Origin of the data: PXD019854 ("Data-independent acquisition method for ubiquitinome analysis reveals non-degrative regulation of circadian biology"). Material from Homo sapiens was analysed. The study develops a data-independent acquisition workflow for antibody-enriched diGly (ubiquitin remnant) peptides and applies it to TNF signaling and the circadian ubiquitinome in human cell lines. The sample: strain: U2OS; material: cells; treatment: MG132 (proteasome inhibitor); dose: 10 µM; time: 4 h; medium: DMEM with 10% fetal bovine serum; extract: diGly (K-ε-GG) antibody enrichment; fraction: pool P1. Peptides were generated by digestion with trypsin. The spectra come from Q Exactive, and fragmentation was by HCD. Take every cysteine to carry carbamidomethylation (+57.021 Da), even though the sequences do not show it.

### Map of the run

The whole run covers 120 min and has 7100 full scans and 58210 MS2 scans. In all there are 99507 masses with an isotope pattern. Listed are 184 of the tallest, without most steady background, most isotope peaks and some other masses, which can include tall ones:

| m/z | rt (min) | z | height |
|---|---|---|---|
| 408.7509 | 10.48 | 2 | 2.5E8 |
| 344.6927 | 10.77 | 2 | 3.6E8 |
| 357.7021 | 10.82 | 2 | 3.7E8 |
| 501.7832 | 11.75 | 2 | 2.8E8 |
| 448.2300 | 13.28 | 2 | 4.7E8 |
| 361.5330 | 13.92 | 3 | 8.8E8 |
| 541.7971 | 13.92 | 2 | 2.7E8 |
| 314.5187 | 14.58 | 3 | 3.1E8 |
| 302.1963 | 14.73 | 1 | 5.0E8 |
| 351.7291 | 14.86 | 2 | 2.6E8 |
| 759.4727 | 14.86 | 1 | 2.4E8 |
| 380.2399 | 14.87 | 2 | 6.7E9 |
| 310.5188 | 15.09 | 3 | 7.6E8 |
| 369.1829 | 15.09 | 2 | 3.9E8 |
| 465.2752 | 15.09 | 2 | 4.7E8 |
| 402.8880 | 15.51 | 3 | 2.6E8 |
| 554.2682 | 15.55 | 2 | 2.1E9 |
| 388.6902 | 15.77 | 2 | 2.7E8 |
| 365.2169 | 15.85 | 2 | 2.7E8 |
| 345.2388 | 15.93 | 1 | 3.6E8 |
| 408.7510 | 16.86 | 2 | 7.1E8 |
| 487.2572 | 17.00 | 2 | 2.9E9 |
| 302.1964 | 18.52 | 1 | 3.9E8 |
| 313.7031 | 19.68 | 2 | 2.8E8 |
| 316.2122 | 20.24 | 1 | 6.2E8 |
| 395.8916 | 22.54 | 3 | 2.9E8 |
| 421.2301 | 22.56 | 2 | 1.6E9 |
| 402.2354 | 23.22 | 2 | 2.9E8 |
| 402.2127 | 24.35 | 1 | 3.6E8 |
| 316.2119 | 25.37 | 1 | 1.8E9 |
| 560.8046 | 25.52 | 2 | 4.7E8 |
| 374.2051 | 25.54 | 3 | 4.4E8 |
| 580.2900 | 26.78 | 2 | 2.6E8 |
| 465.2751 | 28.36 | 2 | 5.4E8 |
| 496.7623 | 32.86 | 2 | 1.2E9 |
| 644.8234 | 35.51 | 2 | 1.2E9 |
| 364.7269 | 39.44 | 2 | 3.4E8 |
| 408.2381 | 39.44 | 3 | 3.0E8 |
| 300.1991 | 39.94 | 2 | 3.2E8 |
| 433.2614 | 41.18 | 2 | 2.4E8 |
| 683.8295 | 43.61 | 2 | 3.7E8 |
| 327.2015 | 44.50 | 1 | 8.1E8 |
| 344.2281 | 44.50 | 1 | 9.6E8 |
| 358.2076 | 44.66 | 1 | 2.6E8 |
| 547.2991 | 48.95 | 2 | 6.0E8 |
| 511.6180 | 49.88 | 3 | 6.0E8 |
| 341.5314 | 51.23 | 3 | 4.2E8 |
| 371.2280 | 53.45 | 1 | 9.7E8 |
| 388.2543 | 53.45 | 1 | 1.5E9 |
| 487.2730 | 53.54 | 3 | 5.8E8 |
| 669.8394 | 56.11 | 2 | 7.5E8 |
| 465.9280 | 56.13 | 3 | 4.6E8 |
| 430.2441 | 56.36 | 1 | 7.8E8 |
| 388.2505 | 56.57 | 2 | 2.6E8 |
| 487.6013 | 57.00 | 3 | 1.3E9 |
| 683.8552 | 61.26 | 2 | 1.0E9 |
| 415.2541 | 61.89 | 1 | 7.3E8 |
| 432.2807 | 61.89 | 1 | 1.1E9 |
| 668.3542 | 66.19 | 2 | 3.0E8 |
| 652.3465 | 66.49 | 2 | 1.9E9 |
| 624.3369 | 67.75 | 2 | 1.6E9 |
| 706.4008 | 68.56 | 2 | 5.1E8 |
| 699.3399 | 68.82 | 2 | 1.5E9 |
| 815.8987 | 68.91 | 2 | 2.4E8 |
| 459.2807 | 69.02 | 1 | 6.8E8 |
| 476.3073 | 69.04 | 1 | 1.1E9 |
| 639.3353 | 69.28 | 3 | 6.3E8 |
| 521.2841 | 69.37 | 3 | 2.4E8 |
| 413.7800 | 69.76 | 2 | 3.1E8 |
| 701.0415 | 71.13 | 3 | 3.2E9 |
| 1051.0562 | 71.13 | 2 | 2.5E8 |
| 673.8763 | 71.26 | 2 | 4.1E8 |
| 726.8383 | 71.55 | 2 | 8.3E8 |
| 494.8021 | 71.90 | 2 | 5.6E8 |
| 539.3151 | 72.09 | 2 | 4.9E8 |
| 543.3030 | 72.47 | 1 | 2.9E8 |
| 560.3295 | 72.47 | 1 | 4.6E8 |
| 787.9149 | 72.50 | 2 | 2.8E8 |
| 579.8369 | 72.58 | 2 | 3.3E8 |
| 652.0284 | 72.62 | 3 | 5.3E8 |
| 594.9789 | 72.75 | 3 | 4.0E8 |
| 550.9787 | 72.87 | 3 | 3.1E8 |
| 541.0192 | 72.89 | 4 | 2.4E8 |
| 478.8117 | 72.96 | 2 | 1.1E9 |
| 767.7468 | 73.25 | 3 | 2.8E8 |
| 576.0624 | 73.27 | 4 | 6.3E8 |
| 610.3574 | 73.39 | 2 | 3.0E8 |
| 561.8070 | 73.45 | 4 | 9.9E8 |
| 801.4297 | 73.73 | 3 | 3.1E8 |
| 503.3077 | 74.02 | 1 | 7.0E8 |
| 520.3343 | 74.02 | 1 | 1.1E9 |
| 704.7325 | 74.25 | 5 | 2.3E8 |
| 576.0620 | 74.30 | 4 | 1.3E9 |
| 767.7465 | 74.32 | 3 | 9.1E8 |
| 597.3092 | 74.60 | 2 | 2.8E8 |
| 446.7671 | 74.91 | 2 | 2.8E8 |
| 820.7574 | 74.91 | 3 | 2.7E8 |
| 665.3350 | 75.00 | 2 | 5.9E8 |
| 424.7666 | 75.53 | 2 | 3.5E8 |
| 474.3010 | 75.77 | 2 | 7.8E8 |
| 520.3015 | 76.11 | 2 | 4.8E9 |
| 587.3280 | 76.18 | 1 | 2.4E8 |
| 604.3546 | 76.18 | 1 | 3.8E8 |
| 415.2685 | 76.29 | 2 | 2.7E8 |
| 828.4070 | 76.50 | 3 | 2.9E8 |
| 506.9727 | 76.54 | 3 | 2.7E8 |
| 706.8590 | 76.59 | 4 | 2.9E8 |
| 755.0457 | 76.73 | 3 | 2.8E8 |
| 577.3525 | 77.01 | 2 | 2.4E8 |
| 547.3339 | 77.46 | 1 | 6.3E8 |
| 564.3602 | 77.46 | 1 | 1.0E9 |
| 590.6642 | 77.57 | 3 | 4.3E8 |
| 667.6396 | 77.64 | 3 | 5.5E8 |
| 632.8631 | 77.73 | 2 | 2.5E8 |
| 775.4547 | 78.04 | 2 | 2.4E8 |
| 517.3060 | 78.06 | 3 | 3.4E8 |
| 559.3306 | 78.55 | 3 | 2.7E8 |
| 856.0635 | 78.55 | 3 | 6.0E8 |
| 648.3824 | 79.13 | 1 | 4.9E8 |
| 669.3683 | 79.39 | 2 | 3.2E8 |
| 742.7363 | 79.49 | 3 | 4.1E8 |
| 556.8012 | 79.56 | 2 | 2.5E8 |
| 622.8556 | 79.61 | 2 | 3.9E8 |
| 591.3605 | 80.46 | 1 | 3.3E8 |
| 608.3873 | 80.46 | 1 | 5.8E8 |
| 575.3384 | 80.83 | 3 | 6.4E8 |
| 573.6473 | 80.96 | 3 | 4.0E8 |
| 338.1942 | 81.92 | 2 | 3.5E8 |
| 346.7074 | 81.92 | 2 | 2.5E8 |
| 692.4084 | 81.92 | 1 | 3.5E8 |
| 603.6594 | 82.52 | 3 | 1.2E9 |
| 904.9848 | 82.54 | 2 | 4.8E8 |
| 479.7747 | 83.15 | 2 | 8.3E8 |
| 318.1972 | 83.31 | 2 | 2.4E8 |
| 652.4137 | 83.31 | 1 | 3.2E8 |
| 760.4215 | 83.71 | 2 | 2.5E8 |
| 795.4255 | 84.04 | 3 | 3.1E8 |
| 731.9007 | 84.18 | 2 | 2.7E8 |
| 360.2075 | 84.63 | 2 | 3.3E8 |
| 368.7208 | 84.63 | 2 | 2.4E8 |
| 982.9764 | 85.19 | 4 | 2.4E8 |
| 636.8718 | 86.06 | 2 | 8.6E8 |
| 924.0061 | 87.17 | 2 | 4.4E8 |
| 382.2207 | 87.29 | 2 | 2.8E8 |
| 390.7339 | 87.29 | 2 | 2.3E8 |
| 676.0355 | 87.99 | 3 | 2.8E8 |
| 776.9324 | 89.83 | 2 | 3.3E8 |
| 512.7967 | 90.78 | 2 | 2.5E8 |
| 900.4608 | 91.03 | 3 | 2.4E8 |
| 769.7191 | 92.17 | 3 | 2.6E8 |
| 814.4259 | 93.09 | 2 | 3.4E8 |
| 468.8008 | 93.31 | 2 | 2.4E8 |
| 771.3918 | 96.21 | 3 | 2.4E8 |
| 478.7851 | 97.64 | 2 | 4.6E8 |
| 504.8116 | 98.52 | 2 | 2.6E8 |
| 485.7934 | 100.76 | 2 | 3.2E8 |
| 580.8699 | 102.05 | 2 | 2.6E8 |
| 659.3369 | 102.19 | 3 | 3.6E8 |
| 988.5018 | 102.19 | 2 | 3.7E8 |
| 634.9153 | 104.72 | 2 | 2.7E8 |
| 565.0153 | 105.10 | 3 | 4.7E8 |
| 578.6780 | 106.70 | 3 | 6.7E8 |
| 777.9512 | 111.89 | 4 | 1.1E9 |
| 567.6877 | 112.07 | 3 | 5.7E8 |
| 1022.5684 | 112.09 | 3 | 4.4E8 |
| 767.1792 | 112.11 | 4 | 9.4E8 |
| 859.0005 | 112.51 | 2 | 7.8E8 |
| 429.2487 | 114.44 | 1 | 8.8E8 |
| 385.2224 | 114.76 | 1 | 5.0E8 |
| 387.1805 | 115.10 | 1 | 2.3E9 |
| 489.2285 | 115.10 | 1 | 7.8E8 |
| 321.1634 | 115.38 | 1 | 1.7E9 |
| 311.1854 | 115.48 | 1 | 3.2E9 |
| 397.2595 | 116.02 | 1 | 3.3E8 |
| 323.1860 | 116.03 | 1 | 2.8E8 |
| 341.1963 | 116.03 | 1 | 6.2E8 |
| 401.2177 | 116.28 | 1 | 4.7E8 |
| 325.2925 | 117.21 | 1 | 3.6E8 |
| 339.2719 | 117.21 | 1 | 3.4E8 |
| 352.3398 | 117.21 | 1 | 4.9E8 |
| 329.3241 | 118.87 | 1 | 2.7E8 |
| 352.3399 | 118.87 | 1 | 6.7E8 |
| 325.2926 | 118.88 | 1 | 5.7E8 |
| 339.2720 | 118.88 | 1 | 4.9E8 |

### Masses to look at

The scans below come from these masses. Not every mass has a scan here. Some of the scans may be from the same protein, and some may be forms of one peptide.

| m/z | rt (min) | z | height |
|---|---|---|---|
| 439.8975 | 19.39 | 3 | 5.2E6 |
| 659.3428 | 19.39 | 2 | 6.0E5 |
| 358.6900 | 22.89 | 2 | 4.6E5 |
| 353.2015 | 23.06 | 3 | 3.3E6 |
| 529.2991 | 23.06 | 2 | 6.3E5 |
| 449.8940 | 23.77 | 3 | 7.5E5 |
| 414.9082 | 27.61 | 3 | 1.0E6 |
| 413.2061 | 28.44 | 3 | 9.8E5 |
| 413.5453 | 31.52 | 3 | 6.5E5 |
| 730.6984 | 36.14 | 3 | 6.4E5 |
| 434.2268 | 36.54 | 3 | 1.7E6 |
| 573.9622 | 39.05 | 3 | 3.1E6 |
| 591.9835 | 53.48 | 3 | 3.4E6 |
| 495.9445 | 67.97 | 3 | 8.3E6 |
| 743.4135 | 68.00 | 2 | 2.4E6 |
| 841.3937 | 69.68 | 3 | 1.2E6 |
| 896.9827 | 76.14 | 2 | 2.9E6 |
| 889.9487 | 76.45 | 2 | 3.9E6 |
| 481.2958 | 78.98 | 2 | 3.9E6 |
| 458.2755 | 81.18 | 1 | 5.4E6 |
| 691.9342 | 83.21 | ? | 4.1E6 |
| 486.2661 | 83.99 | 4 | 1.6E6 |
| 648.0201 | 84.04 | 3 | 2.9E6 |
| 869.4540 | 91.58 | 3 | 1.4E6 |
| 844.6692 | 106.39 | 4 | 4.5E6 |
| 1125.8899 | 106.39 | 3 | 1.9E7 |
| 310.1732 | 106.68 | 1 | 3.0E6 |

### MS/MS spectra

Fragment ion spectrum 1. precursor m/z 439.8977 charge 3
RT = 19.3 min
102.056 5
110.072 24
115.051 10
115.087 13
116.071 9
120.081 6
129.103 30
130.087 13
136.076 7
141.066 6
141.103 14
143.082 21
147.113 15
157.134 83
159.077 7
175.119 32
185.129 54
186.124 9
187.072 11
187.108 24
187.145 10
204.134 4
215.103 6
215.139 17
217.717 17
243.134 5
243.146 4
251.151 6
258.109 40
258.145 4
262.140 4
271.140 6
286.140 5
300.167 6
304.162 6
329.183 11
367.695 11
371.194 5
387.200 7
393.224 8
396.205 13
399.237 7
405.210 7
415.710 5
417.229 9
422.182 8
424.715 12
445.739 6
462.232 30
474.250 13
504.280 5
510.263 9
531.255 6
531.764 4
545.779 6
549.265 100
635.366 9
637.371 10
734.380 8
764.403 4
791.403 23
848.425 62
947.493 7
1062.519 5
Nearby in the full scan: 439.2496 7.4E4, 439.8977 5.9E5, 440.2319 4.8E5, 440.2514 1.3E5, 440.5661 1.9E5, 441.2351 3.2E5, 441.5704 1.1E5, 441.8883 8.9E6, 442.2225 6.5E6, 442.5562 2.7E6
Annotation: [(102.056, "E immonium"), (115.087, "internal AA-CO"), (141.066, "internal GT-H2O"), (143.082, "internal AA"), (157.134, "a2+"), (159.077, "internal GT"), (175.119, "y1+"), (185.129, "b2+"), (187.072, "internal AD"), (187.108, "internal DV-CO"), (215.103, "internal DV"), (258.109, "internal AAD"), (286.140, "internal ADV"), (300.167, "internal GK[+114.0429]"), (304.162, "y2+"), (371.194, "b4+"), (387.200, "y3-H2O+"), (396.205, "y6++"), (399.237, "internal VGK[+114.0429]"), (405.210, "y3+"), (415.710, "y7-H2O++"), (424.715, "y7++"), (462.232, "y4+"), (474.250, "y8++"), (531.255, "y5-H2O+"), (531.764, "y9++"), (549.265, "y5+"), (791.403, "y6+"), (848.425, "y7+"), (947.493, "y8+"), (1062.519, "y9+")]
Likeliest peptide: LAADVGK[+114.0429]SGTER (99%)
Protein: ADP/ATP translocase 3 (SLC25A6, P12236)

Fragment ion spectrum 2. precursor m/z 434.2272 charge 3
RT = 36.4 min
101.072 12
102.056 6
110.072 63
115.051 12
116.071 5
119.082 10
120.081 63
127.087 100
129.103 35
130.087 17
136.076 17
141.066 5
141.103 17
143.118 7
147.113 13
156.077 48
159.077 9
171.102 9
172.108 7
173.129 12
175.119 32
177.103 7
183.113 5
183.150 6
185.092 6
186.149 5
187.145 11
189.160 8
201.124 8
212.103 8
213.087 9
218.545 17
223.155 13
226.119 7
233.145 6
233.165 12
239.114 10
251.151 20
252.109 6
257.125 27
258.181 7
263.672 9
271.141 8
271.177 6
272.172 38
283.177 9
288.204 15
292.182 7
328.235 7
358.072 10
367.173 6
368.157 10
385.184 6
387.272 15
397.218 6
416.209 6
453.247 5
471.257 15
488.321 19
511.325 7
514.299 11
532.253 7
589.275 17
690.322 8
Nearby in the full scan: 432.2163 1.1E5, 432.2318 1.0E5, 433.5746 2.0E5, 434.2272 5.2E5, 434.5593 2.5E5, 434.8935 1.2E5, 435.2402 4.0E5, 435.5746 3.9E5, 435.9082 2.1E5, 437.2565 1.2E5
Annotation: -
Likeliest peptide: no confident match

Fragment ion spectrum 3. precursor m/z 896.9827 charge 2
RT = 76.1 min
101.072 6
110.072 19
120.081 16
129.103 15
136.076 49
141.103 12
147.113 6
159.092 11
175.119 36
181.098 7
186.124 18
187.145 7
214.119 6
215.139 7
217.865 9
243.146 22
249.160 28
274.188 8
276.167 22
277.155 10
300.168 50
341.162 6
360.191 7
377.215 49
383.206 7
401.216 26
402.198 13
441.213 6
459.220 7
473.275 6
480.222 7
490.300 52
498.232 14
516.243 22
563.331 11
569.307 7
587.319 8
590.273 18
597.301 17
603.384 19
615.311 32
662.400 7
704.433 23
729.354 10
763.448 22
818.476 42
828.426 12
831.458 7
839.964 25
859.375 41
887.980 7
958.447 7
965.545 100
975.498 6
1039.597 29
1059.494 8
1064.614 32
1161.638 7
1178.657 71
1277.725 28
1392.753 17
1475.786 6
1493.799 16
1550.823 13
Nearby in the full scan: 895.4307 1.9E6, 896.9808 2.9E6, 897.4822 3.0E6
Annotation: [(120.081, "F immonium"), (175.119, "y1+"), (186.124, "internal VN-CO"), (187.145, "internal TI-CO"), (214.119, "internal VN"), (215.139, "internal TI"), (276.167, "y2+"), (300.168, "b2+"), (360.191, "y3-NH3+"), (377.215, "y3+"), (383.206, "b3-H2O+"), (401.216, "b3+"), (473.275, "y4-NH3+"), (490.300, "y4+"), (498.232, "b4-H2O+"), (516.243, "b4+"), (587.319, "a5+"), (597.301, "b5-H2O+"), (603.384, "y5+"), (615.311, "b5+"), (704.433, "y6+"), (729.354, "b6+"), (818.476, "y7+"), (828.426, "b7+"), (887.980, "parent-H2O++"), (965.545, "y8+"), (975.498, "b8+"), (1064.614, "y9+"), (1161.638, "y10-NH3+"), (1178.657, "y10+"), (1277.725, "y11+"), (1392.753, "y12+"), (1475.786, "y13-H2O+"), (1493.799, "y13+"), (1550.823, "y14+")]
Likeliest peptide: K[+114.0429]GTDVNVFNTILTTR (99%)
Protein: Annexin A1 (ANXA1, P04083)

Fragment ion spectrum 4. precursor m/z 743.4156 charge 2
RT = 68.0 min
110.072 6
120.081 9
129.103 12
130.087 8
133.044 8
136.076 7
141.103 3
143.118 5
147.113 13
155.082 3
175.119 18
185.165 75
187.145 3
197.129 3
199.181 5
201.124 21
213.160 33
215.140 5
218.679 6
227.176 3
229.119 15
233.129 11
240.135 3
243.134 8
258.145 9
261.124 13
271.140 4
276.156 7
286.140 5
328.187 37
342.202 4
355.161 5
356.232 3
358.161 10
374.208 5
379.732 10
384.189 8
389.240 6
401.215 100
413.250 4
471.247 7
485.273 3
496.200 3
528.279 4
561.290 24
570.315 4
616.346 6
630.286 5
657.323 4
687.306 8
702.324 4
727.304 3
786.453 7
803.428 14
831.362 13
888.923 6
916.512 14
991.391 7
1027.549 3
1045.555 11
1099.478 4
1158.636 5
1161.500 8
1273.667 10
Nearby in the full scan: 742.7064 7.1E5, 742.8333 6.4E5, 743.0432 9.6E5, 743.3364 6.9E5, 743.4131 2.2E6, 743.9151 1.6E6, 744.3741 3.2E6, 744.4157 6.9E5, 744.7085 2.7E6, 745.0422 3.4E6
Annotation: [(129.103, "y1-H2O+"), (130.087, "y1-NH3+"), (147.113, "y1+"), (185.165, "a2+"), (213.160, "b2+"), (258.145, "y2-H2O+"), (276.156, "y2+"), (286.140, "internal GDI"), (328.187, "b3+"), (342.202, "internal LDL"), (358.161, "internal DLE"), (389.240, "y3+"), (413.250, "internal LK[+114.0429]G"), (471.247, "internal LDLE"), (485.273, "internal ELK[+114.0429]"), (528.279, "internal LK[+114.0429]GD"), (561.290, "y5+"), (570.315, "b5+"), (803.428, "y6+"), (916.512, "y7+"), (1027.549, "y8-H2O+"), (1045.555, "y8+"), (1158.636, "y9+"), (1273.667, "y10+")]
Likeliest peptide: VLDLELK[+114.0429]GDIEK (99%)
Protein: Annexin A1 (ANXA1, P04083)

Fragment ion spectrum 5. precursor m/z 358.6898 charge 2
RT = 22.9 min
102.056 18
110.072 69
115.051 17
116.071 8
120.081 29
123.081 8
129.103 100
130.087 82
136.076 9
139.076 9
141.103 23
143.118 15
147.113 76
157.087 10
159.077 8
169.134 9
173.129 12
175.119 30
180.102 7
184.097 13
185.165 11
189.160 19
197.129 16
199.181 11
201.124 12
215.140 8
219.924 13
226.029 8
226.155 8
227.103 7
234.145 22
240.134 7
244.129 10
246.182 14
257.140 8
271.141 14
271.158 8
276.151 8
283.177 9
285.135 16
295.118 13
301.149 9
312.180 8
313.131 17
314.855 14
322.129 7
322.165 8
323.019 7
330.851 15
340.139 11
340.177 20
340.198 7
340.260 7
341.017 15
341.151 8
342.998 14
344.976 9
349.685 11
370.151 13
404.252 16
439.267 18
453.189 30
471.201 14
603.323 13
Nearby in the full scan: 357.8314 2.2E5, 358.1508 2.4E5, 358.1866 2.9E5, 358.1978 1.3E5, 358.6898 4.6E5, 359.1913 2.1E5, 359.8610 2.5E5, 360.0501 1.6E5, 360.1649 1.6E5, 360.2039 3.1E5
Annotation: -
Likeliest peptide: unassigned

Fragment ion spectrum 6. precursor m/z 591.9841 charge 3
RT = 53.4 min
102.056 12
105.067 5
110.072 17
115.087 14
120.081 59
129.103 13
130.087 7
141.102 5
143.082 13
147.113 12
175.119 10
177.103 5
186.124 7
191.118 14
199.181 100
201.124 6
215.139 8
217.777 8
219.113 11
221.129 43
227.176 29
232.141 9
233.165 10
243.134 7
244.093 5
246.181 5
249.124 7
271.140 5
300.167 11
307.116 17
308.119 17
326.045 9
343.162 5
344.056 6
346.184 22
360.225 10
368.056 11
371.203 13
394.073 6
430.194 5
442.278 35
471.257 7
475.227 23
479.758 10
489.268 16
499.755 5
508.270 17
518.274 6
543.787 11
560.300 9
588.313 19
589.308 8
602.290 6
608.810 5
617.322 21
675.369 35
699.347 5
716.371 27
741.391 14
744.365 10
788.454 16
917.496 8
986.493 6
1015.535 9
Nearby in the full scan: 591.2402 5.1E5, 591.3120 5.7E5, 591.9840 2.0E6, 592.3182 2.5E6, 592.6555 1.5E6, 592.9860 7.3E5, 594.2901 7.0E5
Annotation: [(102.056, "E immonium"), (115.087, "a2+"), (129.103, "y1-H2O+"), (130.087, "y1-NH3+"), (143.082, "b2+"), (147.113, "y1+"), (246.181, "y2+"), (360.225, "y3+"), (471.257, "y4-H2O+"), (489.268, "y4+"), (675.369, "y6+"), (699.347, "b14-NH3++"), (716.371, "a8+"), (744.365, "b8+"), (788.454, "y7+"), (917.496, "y8+"), (986.493, "b10+")]
Likeliest peptide: AAGK[+114.0429]SGSALELSVENVK (99%)
Protein: Protein phosphatase 1B (PPM1B, O75688)

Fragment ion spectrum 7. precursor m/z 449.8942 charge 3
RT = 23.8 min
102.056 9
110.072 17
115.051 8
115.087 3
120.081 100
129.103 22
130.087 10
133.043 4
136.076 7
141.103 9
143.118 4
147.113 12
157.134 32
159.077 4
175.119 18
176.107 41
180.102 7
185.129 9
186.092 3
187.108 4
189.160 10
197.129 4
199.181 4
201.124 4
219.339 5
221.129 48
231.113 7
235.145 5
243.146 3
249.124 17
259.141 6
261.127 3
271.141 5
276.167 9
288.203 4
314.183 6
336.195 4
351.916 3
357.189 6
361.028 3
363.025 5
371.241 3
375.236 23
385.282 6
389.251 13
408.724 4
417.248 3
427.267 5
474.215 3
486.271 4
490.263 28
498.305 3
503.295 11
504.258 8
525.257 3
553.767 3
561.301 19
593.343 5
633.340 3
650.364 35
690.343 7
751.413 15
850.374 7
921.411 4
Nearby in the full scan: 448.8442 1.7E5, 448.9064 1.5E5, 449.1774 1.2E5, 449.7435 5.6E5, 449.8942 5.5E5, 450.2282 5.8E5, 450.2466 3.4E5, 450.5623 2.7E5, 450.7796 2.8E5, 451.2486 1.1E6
Annotation: [(102.056, "E immonium"), (133.043, "C(cam) immonium"), (157.134, "a2+"), (175.119, "y1+"), (185.129, "b2+"), (259.141, "y2-NH3+"), (276.167, "y2+"), (375.236, "y3+"), (427.267, "b3+"), (474.215, "internal K[+114.0429]AC"), (490.263, "y4+"), (498.305, "b4+"), (561.301, "y5+"), (690.343, "y6+"), (850.374, "y7+"), (921.411, "y8+")]
Likeliest peptide: ALK[+114.0429]ACEADVTR (99%)
Protein: DNA mismatch repair protein Mlh3 (MLH3, Q9UHC1)

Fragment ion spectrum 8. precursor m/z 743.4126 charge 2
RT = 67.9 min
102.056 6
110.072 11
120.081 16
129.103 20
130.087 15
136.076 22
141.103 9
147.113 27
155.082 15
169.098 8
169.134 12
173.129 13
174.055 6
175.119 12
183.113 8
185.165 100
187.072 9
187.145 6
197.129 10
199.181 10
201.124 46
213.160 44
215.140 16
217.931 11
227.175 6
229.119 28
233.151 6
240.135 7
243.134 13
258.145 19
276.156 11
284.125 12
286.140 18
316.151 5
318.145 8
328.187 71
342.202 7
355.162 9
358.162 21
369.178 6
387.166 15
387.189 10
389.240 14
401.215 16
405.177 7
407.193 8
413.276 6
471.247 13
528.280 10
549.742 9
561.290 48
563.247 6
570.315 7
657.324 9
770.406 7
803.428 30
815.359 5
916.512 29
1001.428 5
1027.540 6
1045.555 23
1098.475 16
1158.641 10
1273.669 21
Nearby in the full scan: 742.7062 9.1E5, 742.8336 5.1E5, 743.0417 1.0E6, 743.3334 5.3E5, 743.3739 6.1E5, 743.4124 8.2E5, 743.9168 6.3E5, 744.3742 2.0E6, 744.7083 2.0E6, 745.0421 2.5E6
The same precursor as scan 4 and at about the same time. Recurring here: scan 4's y2+, y3+, y5+, y6+, y7+, y8+, y9+ and y10+.
Annotation: [(102.056, "E immonium"), (129.103, "y1-H2O+"), (130.087, "y1-NH3+"), (147.113, "y1+"), (185.165, "a2+"), (201.124, "internal LD-CO"), (213.160, "b2+"), (215.140, "internal LE-CO"), (229.119, "internal LD"), (243.134, "internal LE"), (258.145, "y2-H2O+"), (276.156, "y2+"), (286.140, "internal GDI"), (328.187, "b3+"), (342.202, "internal LDL"), (358.162, "internal DLE"), (389.240, "y3+"), (471.247, "internal LDLE"), (528.280, "internal LK[+114.0429]GD"), (561.290, "y5+"), (570.315, "b5+"), (803.428, "y6+"), (916.512, "y7+"), (1027.540, "y8-H2O+"), (1045.555, "y8+"), (1158.641, "y9+"), (1273.669, "y10+")]
Likeliest peptide: VLDLELK[+114.0429]GDIEK (99%)
Protein: Annexin A1 (ANXA1, P04083)

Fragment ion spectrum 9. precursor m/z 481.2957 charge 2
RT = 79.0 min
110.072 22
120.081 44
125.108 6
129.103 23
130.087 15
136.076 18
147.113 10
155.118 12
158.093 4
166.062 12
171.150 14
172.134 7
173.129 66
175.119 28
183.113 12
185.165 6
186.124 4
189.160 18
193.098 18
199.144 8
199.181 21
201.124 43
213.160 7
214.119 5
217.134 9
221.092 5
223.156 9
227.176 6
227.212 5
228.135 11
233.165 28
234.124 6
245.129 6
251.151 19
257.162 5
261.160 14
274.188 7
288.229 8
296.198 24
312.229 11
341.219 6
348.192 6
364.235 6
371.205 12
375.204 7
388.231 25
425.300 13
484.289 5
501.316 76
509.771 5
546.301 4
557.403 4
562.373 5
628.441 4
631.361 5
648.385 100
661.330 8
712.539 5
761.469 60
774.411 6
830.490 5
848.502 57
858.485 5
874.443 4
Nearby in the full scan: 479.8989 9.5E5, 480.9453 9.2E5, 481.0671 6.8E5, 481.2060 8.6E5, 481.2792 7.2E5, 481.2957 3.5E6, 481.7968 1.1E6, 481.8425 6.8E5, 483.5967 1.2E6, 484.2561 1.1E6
Annotation: [(120.081, "F immonium"), (158.093, "y1-NH3+"), (173.129, "a2+"), (175.119, "y1+"), (183.113, "b2-H2O+"), (186.124, "internal NV-CO"), (201.124, "b2+"), (214.119, "internal NV"), (228.135, "internal LN"), (233.165, "internal LF-CO"), (257.162, "y2-NH3+"), (261.160, "internal LF"), (274.188, "y2+"), (296.198, "b3-H2O+"), (348.192, "internal SLF"), (371.205, "y3-NH3+"), (375.204, "internal FLN"), (388.231, "y3+"), (484.289, "y4-NH3+"), (501.316, "y4+"), (631.361, "y5-NH3+"), (648.385, "y5+"), (761.469, "y6+"), (830.490, "y7-H2O+"), (848.502, "y7+")]
Likeliest peptide: LSLFLNVR (99%)
Protein: Myeloid differentiation primary response protein MyD88 (MYD88, Q99836)

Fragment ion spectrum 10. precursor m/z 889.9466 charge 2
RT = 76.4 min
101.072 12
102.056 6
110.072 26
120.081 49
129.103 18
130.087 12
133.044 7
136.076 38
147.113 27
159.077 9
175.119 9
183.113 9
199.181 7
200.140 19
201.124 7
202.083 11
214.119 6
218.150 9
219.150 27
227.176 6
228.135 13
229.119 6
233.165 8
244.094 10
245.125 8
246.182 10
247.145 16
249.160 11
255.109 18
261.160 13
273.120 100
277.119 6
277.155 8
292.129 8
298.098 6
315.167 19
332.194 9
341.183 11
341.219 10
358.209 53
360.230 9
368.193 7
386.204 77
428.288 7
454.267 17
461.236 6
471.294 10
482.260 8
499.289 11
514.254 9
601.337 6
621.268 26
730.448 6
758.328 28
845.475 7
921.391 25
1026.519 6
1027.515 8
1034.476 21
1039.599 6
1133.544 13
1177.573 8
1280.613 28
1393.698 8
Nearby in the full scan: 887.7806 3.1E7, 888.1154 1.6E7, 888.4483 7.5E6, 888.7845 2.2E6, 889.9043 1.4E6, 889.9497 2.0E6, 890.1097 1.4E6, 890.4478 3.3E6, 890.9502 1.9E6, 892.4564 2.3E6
Annotation: [(102.056, "E immonium"), (110.072, "H immonium"), (120.081, "F immonium"), (129.103, "y1-H2O+"), (130.087, "y1-NH3+"), (133.044, "C(cam) immonium"), (136.076, "Y immonium"), (147.113, "y1+"), (159.077, "b2+"), (199.181, "internal LI-CO"), (200.140, "y2-H2O+"), (201.124, "y2-NH3+"), (202.083, "internal SN"), (218.150, "y2+"), (219.150, "internal FV-CO"), (227.176, "internal LI"), (228.135, "internal NL"), (233.165, "internal IF-CO"), (244.094, "internal EN"), (245.125, "a3+"), (247.145, "internal FV"), (249.160, "internal LY-CO"), (255.109, "b3-H2O+"), (261.160, "internal IF"), (273.120, "b3+"), (277.155, "internal LY"), (298.098, "internal HC"), (315.167, "y3-NH3+"), (332.194, "y3+"), (341.219, "internal NLI"), (358.209, "a4+"), (360.230, "internal IFV"), (368.193, "b4-H2O+"), (386.204, "b4+"), (461.236, "y4+"), (471.294, "a5+"), (482.260, "b5-NH3+"), (499.289, "b5+"), (621.268, "y5+"), (758.328, "y6+"), (921.391, "y7+"), (1034.476, "y8+"), (1133.544, "y9+"), (1280.613, "y10+"), (1393.698, "y11+")]
Likeliest peptide: ASNLIFVLYHCENAK (99%)
Protein: Multiple inositol polyphosphate phosphatase 1 (MINPP1, Q9UNW1)

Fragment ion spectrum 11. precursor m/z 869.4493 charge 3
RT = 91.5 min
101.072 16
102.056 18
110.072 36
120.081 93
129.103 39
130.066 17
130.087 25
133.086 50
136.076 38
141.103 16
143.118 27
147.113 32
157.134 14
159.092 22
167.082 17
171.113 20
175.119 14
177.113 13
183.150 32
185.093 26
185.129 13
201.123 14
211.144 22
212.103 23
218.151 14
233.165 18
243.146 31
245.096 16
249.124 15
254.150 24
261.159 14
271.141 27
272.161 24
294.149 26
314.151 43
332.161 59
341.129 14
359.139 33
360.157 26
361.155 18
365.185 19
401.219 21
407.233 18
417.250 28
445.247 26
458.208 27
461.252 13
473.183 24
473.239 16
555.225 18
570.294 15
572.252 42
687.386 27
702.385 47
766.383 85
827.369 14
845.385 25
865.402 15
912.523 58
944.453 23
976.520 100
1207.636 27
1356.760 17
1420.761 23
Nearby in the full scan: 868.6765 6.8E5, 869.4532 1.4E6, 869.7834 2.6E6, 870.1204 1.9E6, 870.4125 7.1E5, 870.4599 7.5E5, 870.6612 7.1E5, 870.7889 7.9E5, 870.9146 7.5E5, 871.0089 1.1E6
Annotation: [(120.081, "F immonium"), (129.103, "y1-H2O+"), (130.087, "y1-NH3+"), (147.113, "y1+"), (212.103, "b2+"), (294.149, "y2+"), (314.151, "internal PSF-H2O"), (332.161, "internal PSF"), (341.129, "b3-H2O+"), (359.139, "b3+"), (360.157, "internal PFD"), (361.155, "internal M[+15.9949]NV"), (407.233, "y3+"), (445.247, "internal PSFL"), (458.208, "internal PM[+15.9949]NV"), (473.183, "b4+"), (473.239, "internal LPFD"), (555.225, "b5-NH3+"), (570.294, "internal PLPFD"), (572.252, "b5+"), (702.385, "y6-CH4SO+"), (766.383, "y6+"), (827.369, "b8-H2O+"), (845.385, "b8+"), (912.523, "y8-CH4SO+"), (944.453, "b9+"), (976.520, "y8+"), (1356.760, "y12-CH4SO+"), (1420.761, "y12+")]
Likeliest peptide: NPM[+15.9949]NVSSVVK[+114.0429]PSFLPLPFDIM[+15.9949]K (99%)
Protein: Zinc finger protein 844 (ZNF844, Q08AG5)

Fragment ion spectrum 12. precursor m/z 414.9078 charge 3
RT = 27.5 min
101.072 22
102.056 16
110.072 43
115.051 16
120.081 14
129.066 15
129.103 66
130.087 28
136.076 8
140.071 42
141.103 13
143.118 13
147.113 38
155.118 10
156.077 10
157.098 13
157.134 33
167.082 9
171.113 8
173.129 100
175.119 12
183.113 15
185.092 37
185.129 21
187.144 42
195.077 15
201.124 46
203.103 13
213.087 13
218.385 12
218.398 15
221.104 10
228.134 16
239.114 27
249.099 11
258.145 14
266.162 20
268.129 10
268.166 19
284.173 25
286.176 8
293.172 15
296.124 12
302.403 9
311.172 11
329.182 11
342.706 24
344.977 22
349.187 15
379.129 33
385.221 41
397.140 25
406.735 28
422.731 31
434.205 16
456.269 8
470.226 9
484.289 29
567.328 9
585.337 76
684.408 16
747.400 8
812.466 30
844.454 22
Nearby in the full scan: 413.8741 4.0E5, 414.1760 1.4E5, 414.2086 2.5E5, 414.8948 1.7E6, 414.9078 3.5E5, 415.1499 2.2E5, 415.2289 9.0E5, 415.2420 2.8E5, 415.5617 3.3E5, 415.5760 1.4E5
Annotation: [(101.072, "Q immonium"), (102.056, "E immonium"), (129.103, "y1-H2O+"), (130.087, "y1-NH3+"), (147.113, "y1+"), (157.134, "a2+"), (185.129, "b2+"), (258.145, "y2-NH3+"), (268.166, "b3-H2O+"), (286.176, "b3+"), (422.731, "y6++"), (747.400, "y5+"), (844.454, "y6+")]
Likeliest peptide: LATLPTK[+114.0429]EQK (99%)
Protein: Phosphatidylinositol 4-kinase beta (PI4KB, Q9UBF8)

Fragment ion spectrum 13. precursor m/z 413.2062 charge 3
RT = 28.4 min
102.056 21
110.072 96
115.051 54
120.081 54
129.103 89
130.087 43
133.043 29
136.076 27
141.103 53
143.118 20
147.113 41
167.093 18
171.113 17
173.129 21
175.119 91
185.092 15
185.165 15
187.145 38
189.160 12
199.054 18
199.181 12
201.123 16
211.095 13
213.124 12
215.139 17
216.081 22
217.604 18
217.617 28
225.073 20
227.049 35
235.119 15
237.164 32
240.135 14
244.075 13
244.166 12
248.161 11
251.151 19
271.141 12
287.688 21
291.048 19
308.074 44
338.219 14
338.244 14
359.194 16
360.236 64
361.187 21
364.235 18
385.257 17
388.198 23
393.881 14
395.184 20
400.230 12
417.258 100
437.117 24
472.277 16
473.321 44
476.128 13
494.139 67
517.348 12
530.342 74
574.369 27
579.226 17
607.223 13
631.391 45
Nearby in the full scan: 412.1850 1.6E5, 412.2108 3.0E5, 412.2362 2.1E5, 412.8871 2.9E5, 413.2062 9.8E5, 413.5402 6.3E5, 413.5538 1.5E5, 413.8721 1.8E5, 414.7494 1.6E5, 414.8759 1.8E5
Annotation: [(102.056, "E immonium"), (133.043, "a1+"), (175.119, "y1+"), (244.075, "b2-CH4SO+"), (308.074, "b2+"), (400.230, "y2-NH3+"), (417.258, "y2+"), (437.117, "b3+"), (476.128, "b4-H2O+"), (494.139, "b4+"), (530.342, "y3+"), (579.226, "a5+"), (607.223, "b5+"), (631.391, "y4+")]
Likeliest peptide: CM[+15.9949]EGLTLK[+114.0429]R (99%)
Protein: Zinc finger protein 844 (ZNF844, Q08AG5)

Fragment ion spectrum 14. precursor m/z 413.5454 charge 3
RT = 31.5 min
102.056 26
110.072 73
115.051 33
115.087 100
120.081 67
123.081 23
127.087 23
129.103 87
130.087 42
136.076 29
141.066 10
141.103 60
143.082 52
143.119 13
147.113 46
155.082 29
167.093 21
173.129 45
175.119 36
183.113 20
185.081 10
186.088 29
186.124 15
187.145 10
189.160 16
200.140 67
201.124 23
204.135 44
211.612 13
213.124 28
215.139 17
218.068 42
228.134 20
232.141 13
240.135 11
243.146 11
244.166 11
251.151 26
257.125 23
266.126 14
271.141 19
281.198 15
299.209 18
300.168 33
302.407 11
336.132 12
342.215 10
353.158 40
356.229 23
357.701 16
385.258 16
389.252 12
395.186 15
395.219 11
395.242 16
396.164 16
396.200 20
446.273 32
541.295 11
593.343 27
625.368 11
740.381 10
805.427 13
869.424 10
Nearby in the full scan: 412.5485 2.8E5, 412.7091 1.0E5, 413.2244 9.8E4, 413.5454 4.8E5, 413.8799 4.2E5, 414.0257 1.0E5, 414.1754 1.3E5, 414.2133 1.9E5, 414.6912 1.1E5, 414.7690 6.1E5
Annotation: [(102.056, "E immonium"), (115.087, "a2+"), (120.081, "F immonium"), (129.103, "y1-H2O+"), (130.087, "y1-NH3+"), (143.082, "b2+"), (147.113, "y1+"), (186.124, "y2-H2O+"), (204.135, "y2+"), (257.125, "b3+"), (446.273, "y3+"), (593.343, "y4+"), (740.381, "y5+"), (805.427, "y6-CH4SO+"), (869.424, "y6+")]
Likeliest peptide: AANLEM[+15.9949]FK[+114.0429]GK (99%)
Protein: Transcriptional repressor p66-beta (GATAD2B, Q8WXI9)

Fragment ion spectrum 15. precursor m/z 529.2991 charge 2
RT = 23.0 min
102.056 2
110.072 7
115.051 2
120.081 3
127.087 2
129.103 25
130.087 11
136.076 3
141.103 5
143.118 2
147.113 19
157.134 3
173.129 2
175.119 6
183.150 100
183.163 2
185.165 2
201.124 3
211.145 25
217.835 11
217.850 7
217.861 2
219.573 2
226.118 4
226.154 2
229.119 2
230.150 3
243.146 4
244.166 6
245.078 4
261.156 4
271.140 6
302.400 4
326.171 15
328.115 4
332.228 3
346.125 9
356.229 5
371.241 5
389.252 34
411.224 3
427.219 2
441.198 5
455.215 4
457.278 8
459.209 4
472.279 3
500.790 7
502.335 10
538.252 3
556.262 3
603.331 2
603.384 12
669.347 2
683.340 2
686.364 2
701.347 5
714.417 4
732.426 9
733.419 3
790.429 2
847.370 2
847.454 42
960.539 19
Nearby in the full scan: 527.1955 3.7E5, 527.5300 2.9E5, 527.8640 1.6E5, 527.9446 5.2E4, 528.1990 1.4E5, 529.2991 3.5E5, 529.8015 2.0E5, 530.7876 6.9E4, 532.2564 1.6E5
Annotation: [(102.056, "E immonium"), (129.103, "y1-H2O+"), (130.087, "y1-NH3+"), (147.113, "y1+"), (183.150, "a2+"), (201.124, "internal LD-CO"), (211.145, "b2+"), (229.119, "internal LD"), (245.078, "internal DE"), (326.171, "b3+"), (328.115, "internal DET-H2O"), (346.125, "internal DET"), (356.229, "internal LK[+114.0429]"), (371.241, "y2-H2O+"), (389.252, "y2+"), (427.219, "a4+"), (455.215, "b4+"), (457.278, "internal TLK[+114.0429]"), (459.209, "internal LDET"), (502.335, "y3+"), (538.252, "b5-H2O+"), (556.262, "b5+"), (603.384, "y4+"), (669.347, "b6+"), (714.417, "y5-H2O+"), (732.426, "y5+"), (847.454, "y6+"), (960.539, "y7+")]
Likeliest peptide: PLDETLK[+114.0429]K (99%)
Protein: Annexin A1 (ANXA1, P04083)

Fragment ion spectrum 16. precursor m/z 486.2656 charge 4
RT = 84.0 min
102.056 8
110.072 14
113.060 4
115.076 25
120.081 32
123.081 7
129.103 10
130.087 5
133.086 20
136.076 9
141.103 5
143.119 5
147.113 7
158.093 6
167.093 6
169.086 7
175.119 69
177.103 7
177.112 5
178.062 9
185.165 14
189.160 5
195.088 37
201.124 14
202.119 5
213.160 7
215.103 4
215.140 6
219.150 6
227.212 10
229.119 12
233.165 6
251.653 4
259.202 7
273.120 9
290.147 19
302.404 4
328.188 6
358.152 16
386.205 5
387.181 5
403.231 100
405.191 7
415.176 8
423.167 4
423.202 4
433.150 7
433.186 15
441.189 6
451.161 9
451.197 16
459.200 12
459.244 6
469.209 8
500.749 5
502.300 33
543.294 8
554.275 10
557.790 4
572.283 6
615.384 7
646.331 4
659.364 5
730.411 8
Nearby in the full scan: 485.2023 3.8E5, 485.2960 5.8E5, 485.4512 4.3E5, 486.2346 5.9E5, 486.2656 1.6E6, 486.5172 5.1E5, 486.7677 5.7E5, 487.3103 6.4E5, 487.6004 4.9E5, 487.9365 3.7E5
Annotation: [(102.056, "E immonium"), (110.072, "H immonium"), (136.076, "Y immonium"), (158.093, "y1-NH3+"), (167.093, "a2+"), (175.119, "y1+"), (185.165, "internal IV-CO"), (195.088, "b2+"), (201.124, "internal DL-CO"), (202.119, "y3++"), (213.160, "internal IV"), (215.103, "internal VD"), (215.140, "internal TI"), (229.119, "internal DL"), (251.653, "y4++"), (273.120, "y2-NH3+"), (290.147, "y2+"), (328.188, "internal IVD"), (358.152, "b3+"), (386.205, "y3-NH3+"), (403.231, "y3+"), (441.189, "b4-H2O+"), (459.200, "b4+"), (500.749, "b8++"), (502.300, "y4+"), (554.275, "b5-H2O+"), (572.283, "b5+"), (615.384, "y5+"), (730.411, "y6+")]
Likeliest peptide: GHYTIGK[+114.0429]EIVDLVLDR (99%)
Protein: Tubulin alpha-3C chain (TUBA3C, P0DPH7) (or a close relative)

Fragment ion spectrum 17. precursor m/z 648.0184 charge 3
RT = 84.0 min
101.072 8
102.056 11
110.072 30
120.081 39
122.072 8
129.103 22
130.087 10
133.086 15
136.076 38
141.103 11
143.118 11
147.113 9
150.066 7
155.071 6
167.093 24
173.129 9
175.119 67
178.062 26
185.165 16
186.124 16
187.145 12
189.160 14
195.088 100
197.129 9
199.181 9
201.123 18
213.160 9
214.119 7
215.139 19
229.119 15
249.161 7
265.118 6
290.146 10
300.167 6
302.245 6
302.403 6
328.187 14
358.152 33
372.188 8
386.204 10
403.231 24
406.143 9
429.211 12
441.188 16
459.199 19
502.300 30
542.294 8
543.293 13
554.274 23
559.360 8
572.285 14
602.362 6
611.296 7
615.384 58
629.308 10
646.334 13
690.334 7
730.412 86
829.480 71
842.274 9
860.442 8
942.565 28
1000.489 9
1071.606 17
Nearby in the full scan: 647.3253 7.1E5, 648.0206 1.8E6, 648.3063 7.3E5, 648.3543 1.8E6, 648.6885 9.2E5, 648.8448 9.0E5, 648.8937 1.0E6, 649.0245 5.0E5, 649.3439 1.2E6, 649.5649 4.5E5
Same neutral mass as scan 16, in a different charge state and at about the same time. Shared peaks include scan 16's b4+, b5+, y1+, y2+, y3+, y4+, y5+ and y6+.
Annotation: [(102.056, "E immonium"), (110.072, "H immonium"), (136.076, "Y immonium"), (167.093, "a2+"), (175.119, "y1+"), (185.165, "internal IV-CO"), (187.145, "internal TI-CO"), (195.088, "b2+"), (197.129, "internal TI-H2O"), (201.123, "internal DL-CO"), (213.160, "internal IV"), (215.139, "internal TI"), (229.119, "internal DL"), (265.118, "internal YT"), (290.146, "y2+"), (300.167, "internal GK[+114.0429]"), (328.187, "internal IVD"), (358.152, "b3+"), (372.188, "internal K[+114.0429]E"), (386.204, "y3-NH3+"), (403.231, "y3+"), (429.211, "internal GK[+114.0429]E"), (441.188, "b4-H2O+"), (459.199, "b4+"), (502.300, "y4+"), (542.294, "internal IGK[+114.0429]E"), (554.274, "b5-H2O+"), (572.285, "b5+"), (611.296, "b6-H2O+"), (615.384, "y5+"), (629.308, "b6+"), (730.412, "y6+"), (829.480, "y7+"), (942.565, "y8+"), (1000.489, "b8+"), (1071.606, "y9+")]
Likeliest peptide: GHYTIGK[+114.0429]EIVDLVLDR (99%)
Protein: Tubulin alpha-3C chain (TUBA3C, P0DPH7) (or a close relative)

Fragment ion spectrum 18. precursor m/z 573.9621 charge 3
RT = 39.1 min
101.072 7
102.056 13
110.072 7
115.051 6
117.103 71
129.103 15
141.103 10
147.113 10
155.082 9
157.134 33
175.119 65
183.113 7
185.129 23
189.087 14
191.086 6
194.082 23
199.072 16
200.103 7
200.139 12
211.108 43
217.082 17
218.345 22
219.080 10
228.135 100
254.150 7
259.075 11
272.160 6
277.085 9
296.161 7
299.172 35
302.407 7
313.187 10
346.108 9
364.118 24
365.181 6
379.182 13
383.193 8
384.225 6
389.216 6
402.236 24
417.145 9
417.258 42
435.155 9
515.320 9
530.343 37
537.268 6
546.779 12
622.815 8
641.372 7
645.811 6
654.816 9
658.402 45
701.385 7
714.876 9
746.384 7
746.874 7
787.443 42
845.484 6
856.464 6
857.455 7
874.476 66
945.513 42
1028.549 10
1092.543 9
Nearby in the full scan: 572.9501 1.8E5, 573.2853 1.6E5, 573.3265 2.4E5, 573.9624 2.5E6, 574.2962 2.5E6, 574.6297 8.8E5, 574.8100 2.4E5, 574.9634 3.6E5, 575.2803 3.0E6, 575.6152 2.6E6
Annotation: [(101.072, "Q immonium"), (102.056, "E immonium"), (157.134, "internal AL-CO"), (175.119, "y1+"), (185.129, "internal AL"), (189.087, "internal SE-CO"), (191.086, "internal M[+15.9949]A-CO"), (199.072, "internal SE-H2O"), (200.103, "internal QA"), (200.139, "a2+"), (211.108, "b2-NH3+"), (217.082, "internal SE"), (219.080, "internal M[+15.9949]A"), (228.135, "b2+"), (254.150, "internal ALS-H2O"), (259.075, "internal EM[+15.9949]-H2O"), (272.160, "internal ALS"), (277.085, "internal EM[+15.9949]"), (299.172, "b3+"), (313.187, "internal QAL"), (346.108, "internal SEM[+15.9949]-H2O"), (364.118, "internal SEM[+15.9949]"), (417.258, "y2+"), (435.155, "internal SEM[+15.9949]A"), (530.343, "y3+"), (546.779, "y8++"), (622.815, "y10-CH4SO++"), (641.372, "y4-NH3+"), (645.811, "y10-H2O++"), (654.816, "y10++"), (658.402, "y4+"), (714.876, "y12-CH4SO++"), (746.874, "y12++"), (787.443, "y5+"), (856.464, "y6-H2O+"), (857.455, "y6-NH3+"), (874.476, "y6+"), (945.513, "y7+"), (1028.549, "y8-CH4SO+"), (1092.543, "y8+")]
Likeliest peptide: VQALSEM[+15.9949]ASEQLK[+114.0429]R (99%)
Protein: mRNA export factor GLE1 (GLE1, Q53GS7)

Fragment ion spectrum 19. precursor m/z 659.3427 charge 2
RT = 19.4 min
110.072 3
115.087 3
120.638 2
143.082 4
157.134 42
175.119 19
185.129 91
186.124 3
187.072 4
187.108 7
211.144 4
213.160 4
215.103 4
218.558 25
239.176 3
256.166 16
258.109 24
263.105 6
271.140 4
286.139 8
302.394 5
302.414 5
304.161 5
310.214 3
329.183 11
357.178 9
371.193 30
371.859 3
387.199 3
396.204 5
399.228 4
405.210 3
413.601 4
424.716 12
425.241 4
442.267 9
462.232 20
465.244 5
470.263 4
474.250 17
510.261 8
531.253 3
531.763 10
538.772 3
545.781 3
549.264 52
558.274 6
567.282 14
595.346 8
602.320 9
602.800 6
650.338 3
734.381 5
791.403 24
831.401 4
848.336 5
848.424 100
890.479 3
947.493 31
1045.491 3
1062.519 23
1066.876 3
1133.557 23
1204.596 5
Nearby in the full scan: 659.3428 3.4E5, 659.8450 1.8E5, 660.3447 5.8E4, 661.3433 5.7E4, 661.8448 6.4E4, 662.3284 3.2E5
Same neutral mass as scan 1, at another charge and at about the same time. Recurring here: that scan's y6+, y6++, y7+, y7++, y8+, y8++, y9+ and y9++.
Annotation: [(115.087, "internal AA-CO"), (143.082, "internal AA"), (157.134, "a2+"), (175.119, "y1+"), (185.129, "b2+"), (187.072, "internal AD"), (187.108, "internal DV-CO"), (215.103, "internal DV"), (256.166, "b3+"), (258.109, "internal AAD"), (286.139, "internal ADV"), (304.161, "y2+"), (357.178, "internal AADV"), (371.193, "b4+"), (387.199, "y3-H2O+"), (396.204, "y6++"), (405.210, "y3+"), (424.716, "y7++"), (442.267, "a5+"), (462.232, "y4+"), (465.244, "y8-H2O++"), (470.263, "b5+"), (474.250, "y8++"), (531.253, "y5-H2O+"), (531.763, "y9++"), (549.264, "y5+"), (558.274, "y10-H2O++"), (567.282, "y10++"), (602.800, "y11++"), (650.338, "parent-H2O++"), (791.403, "y6+"), (831.401, "y7-NH3+"), (848.424, "y7+"), (947.493, "y8+"), (1045.491, "y9-NH3+"), (1062.519, "y9+"), (1133.557, "y10+"), (1204.596, "y11+")]
Likeliest peptide: LAADVGK[+114.0429]SGTER (99%)
Protein: ADP/ATP translocase 3 (SLC25A6, P12236)

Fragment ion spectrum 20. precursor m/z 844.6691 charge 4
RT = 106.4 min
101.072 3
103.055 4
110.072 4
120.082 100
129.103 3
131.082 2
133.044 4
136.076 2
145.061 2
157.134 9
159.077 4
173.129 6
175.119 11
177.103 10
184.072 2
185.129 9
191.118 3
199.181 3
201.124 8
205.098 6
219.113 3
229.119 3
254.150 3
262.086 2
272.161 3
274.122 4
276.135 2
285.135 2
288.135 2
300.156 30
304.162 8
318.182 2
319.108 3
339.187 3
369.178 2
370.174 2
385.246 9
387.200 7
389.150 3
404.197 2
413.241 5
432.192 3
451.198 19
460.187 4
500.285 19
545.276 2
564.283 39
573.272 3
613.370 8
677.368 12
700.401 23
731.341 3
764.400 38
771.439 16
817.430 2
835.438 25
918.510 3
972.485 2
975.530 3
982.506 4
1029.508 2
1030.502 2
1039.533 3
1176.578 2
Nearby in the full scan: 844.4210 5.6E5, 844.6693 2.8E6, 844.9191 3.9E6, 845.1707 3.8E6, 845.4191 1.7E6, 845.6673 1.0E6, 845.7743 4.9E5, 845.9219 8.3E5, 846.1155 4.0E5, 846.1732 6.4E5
Annotation: [(101.072, "Q immonium"), (110.072, "H immonium"), (120.082, "F immonium"), (131.082, "internal TG-CO"), (133.044, "C(cam) immonium"), (145.061, "internal GS"), (157.134, "a2+"), (159.077, "internal TG"), (173.129, "internal SL-CO"), (175.119, "y1+"), (177.103, "internal GF-CO"), (185.129, "b2+"), (191.118, "internal FA-CO"), (201.124, "internal SL"), (205.098, "internal GF"), (219.113, "internal FA"), (229.119, "internal DL"), (262.086, "internal CT"), (272.161, "a3+"), (274.122, "internal LC"), (276.135, "internal GFA"), (285.135, "internal FH"), (300.156, "b3+"), (304.162, "y2+"), (318.182, "internal GFL"), (319.108, "internal CTG"), (339.187, "y5++"), (385.246, "a4+"), (387.200, "y3-CH4SO+"), (389.150, "internal DLC"), (413.241, "b4+"), (432.192, "internal LCTG"), (451.198, "y3+"), (460.187, "internal ADLC"), (500.285, "y4-CH4SO+"), (545.276, "a5+"), (564.283, "y4+"), (573.272, "b5+"), (613.370, "y5-CH4SO+"), (677.368, "y5+"), (700.401, "y6-CH4SO+"), (731.341, "b7+"), (764.400, "y6+"), (771.439, "y7-CH4SO+"), (817.430, "y7-H2O+"), (835.438, "y7+"), (918.510, "y8-CH4SO+"), (972.485, "b9+"), (975.530, "y9-CH4SO+"), (982.506, "y8+"), (1029.508, "b10+"), (1039.533, "y9+"), (1176.578, "b11+")]
Likeliest peptide: LADLCTGLQGFLIFHSFGGGTGSGFASLLM[+15.9949]ER (99%)
Protein: Tubulin alpha-3C chain (TUBA3C, P0DPH7) (or a close relative)

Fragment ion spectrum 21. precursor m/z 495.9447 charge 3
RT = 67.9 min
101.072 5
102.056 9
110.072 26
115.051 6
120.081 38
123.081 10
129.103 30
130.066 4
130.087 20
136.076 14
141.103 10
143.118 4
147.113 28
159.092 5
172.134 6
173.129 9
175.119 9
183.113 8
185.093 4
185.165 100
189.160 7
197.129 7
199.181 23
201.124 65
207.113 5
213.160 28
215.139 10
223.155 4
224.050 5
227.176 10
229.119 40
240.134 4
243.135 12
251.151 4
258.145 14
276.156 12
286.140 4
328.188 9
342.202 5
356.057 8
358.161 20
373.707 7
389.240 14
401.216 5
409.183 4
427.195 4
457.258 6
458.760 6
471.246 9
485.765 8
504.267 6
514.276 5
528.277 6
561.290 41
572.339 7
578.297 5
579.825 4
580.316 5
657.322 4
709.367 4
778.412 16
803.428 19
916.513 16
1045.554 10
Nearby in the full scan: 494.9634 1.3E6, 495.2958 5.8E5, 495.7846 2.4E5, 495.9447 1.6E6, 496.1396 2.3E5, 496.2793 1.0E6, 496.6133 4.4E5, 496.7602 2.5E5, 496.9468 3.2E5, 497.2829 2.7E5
The same neutral mass as scan 8, at another charge and at about the same time. Recurring here: scan 8's b3+, y1+, y2+, y3+, y5+, y6+, y7+ and y8+.
Annotation: [(102.056, "E immonium"), (129.103, "y1-H2O+"), (130.087, "y1-NH3+"), (147.113, "y1+"), (185.165, "a2+"), (213.160, "b2+"), (258.145, "y2-H2O+"), (276.156, "y2+"), (286.140, "internal GDI"), (328.188, "b3+"), (342.202, "internal LDL"), (358.161, "internal DLE"), (389.240, "y3+"), (458.760, "y7++"), (471.246, "internal LDLE"), (504.267, "y4+"), (514.276, "y8-H2O++"), (528.277, "internal LK[+114.0429]GD"), (561.290, "y5+"), (579.825, "y9++"), (803.428, "y6+"), (916.513, "y7+"), (1045.554, "y8+")]
Likeliest peptide: VLDLELK[+114.0429]GDIEK (99%)
Protein: Annexin A1 (ANXA1, P04083)

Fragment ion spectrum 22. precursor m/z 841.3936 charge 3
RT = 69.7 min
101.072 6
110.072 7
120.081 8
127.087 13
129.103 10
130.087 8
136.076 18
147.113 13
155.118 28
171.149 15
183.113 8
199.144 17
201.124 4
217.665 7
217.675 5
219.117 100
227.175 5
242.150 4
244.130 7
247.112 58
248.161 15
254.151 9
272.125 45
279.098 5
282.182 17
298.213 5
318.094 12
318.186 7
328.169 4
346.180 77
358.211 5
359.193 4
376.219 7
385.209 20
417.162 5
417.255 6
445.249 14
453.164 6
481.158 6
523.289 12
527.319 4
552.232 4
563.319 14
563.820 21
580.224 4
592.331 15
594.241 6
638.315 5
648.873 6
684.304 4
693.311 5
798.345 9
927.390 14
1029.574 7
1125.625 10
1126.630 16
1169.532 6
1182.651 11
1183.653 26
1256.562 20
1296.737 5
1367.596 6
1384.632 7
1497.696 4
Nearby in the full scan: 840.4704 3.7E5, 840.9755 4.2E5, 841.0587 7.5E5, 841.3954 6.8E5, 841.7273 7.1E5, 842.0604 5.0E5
Annotation: [(101.072, "Q immonium"), (120.081, "F immonium"), (129.103, "y1-H2O+"), (130.087, "y1-NH3+"), (136.076, "Y immonium"), (147.113, "y1+"), (171.149, "internal VV-CO"), (183.113, "b2-CH4SO+"), (199.144, "internal VV"), (219.117, "a2+"), (242.150, "internal LQ"), (247.112, "b2+"), (248.161, "y2+"), (279.098, "internal DY"), (282.182, "b3-CH4SO+"), (298.213, "internal VVV"), (318.094, "internal SDD"), (318.186, "a3+"), (328.169, "b3-H2O+"), (346.180, "b3+"), (358.211, "y3-H2O+"), (359.193, "y3-NH3+"), (376.219, "y3+"), (417.162, "internal VSDD"), (417.255, "a4+"), (445.249, "b4+"), (481.158, "internal SDDY"), (523.289, "y4+"), (638.315, "y5+"), (684.304, "y10-NH3++"), (798.345, "y6+"), (927.390, "y7+"), (1169.532, "y8+"), (1256.562, "y9+"), (1367.596, "y10-NH3+"), (1384.632, "y10+"), (1497.696, "y11+")]
Likeliest peptide: M[+15.9949]VVVVSDDYLQSK[+114.0429]ECDFQTK with an M+1 precursor (99%)
Protein: Myeloid differentiation primary response protein MyD88 (MYD88, Q99836)

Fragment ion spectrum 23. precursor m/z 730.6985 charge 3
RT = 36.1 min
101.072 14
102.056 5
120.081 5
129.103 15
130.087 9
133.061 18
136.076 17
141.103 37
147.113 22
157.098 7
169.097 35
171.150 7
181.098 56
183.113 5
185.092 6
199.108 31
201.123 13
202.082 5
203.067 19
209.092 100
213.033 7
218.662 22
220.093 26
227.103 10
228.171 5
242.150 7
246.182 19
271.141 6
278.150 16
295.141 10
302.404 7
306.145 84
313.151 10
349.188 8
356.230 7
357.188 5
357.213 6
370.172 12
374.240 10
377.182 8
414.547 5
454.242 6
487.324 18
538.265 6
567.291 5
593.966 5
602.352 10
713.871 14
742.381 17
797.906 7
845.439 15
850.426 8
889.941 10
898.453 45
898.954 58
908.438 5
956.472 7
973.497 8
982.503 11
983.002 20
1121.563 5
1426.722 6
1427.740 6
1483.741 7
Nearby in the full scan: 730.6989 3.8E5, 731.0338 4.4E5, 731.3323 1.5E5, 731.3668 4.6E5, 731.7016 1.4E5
Annotation: [(101.072, "Q immonium"), (102.056, "a1+"), (129.103, "y1-H2O+"), (130.087, "y1-NH3+"), (141.103, "internal PA-CO"), (147.113, "y1+"), (157.098, "internal PS-CO"), (169.097, "internal PA"), (185.092, "internal PS"), (199.108, "a2+"), (209.092, "b2-H2O+"), (227.103, "b2+"), (228.171, "y2-H2O+"), (242.150, "internal LQ"), (246.182, "y2+"), (295.141, "internal PSQ-H2O"), (306.145, "b3-H2O+"), (313.151, "internal PSQ"), (356.230, "y3-H2O+"), (357.188, "internal GGK[+114.0429]"), (357.213, "y3-NH3+"), (370.172, "internal PSQG"), (374.240, "y3+"), (377.182, "b4-H2O+"), (454.242, "internal PGGK[+114.0429]"), (487.324, "y4+"), (538.265, "internal PAPSQG"), (602.352, "y5+"), (713.871, "y12++"), (742.381, "y13++"), (845.439, "y7+"), (889.941, "y16-NH3++"), (898.453, "y16++"), (898.954, "y16++ 13C"), (956.472, "y8-NH3+"), (973.497, "y8+"), (982.503, "y18++"), (983.002, "y18++ 13C"), (1426.722, "y12+"), (1483.741, "y13+")]
Likeliest peptide: EPPAPSQGPGGK[+114.0429]QNEDLQVK (99%)
Protein: mRNA export factor GLE1 (GLE1, Q53GS7)

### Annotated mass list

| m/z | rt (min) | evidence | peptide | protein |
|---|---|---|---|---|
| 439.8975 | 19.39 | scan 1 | LAADVGK[+114.0429]SGTER | SLC25A6 |
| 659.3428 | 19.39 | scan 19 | LAADVGK[+114.0429]SGTER | SLC25A6 |
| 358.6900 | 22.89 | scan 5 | unknown | - |
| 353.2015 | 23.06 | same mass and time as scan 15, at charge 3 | PLDETLK[+114.0429]K | ANXA1 |
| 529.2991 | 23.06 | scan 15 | PLDETLK[+114.0429]K | ANXA1 |
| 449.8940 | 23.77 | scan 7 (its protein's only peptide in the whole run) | ALK[+114.0429]ACEADVTR | MLH3 (rests on one peptide) |
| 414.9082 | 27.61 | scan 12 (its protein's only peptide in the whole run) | LATLPTK[+114.0429]EQK | PI4KB (rests on one peptide) |
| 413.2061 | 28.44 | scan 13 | CM[+15.9949]EGLTLK[+114.0429]R | ZNF844 |
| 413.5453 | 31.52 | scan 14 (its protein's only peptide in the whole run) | AANLEM[+15.9949]FK[+114.0429]GK | GATAD2B (rests on one peptide) |
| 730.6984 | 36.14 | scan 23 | EPPAPSQGPGGK[+114.0429]QNEDLQVK | GLE1 |
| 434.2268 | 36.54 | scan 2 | unknown | - |
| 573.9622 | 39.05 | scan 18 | VQALSEM[+15.9949]ASEQLK[+114.0429]R | GLE1 |
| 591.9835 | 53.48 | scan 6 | AAGK[+114.0429]SGSALELSVENVK | PPM1B |
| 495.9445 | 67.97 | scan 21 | VLDLELK[+114.0429]GDIEK | ANXA1 |
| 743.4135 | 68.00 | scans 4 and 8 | VLDLELK[+114.0429]GDIEK | ANXA1 |
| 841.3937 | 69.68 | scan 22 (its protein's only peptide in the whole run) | M[+15.9949]VVVVSDDYLQSK[+114.0429]ECDFQTK with an M+1 precursor | MYD88 (rests on one peptide) |
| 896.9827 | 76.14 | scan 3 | K[+114.0429]GTDVNVFNTILTTR | ANXA1 |
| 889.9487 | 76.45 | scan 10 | ASNLIFVLYHCENAK | MINPP1 |
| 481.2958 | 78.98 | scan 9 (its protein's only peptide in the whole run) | LSLFLNVR | MYD88 (rests on one peptide) |
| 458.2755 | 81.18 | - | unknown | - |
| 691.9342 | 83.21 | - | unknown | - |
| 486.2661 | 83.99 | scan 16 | GHYTIGK[+114.0429]EIVDLVLDR | TUBA3C (or a close relative) |
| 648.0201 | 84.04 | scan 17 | GHYTIGK[+114.0429]EIVDLVLDR | TUBA3C (or a close relative) |
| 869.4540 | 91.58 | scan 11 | NPM[+15.9949]NVSSVVK[+114.0429]PSFLPLPFDIM[+15.9949]K | ZNF844 |
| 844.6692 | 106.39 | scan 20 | LADLCTGLQGFLIFHSFGGGTGSGFASLLM[+15.9949]ER | TUBA3C (or a close relative) |
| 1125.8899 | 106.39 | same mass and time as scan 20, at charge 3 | LADLCTGLQGFLIFHSFGGGTGSGFASLLM[+15.9949]ER | TUBA3C (or a close relative) |
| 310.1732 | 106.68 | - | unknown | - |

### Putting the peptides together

- Scans 3, 4, 8, 15 and 21: 3 peptides of Annexin A1 (ANXA1, P04083). These scans cover residues 91-98, 214-228 and 251-262 of its 346 residues.
- Scans 9 and 22: 2 peptides of Myeloid differentiation primary response protein MyD88 (MYD88, Q99836). These scans cover residues 33-40 and 219-238 of its 296 residues.
- Scans 11 and 13: 2 peptides of Zinc finger protein 844 (ZNF844, Q08AG5). These scans cover residues 418-439 and 465-473 of its 666 residues.
- Scans 16, 17 and 20: 2 peptides of Tubulin alpha-3C chain (TUBA3C, P0DPH7). These scans cover residues 106-121 and 125-156 of its 450 residues. Each could also come from a close relative.
- Scans 18 and 23: 2 peptides of mRNA export factor GLE1 (GLE1, Q53GS7). These scans cover residues 158-171 and 362-381 of its 698 residues.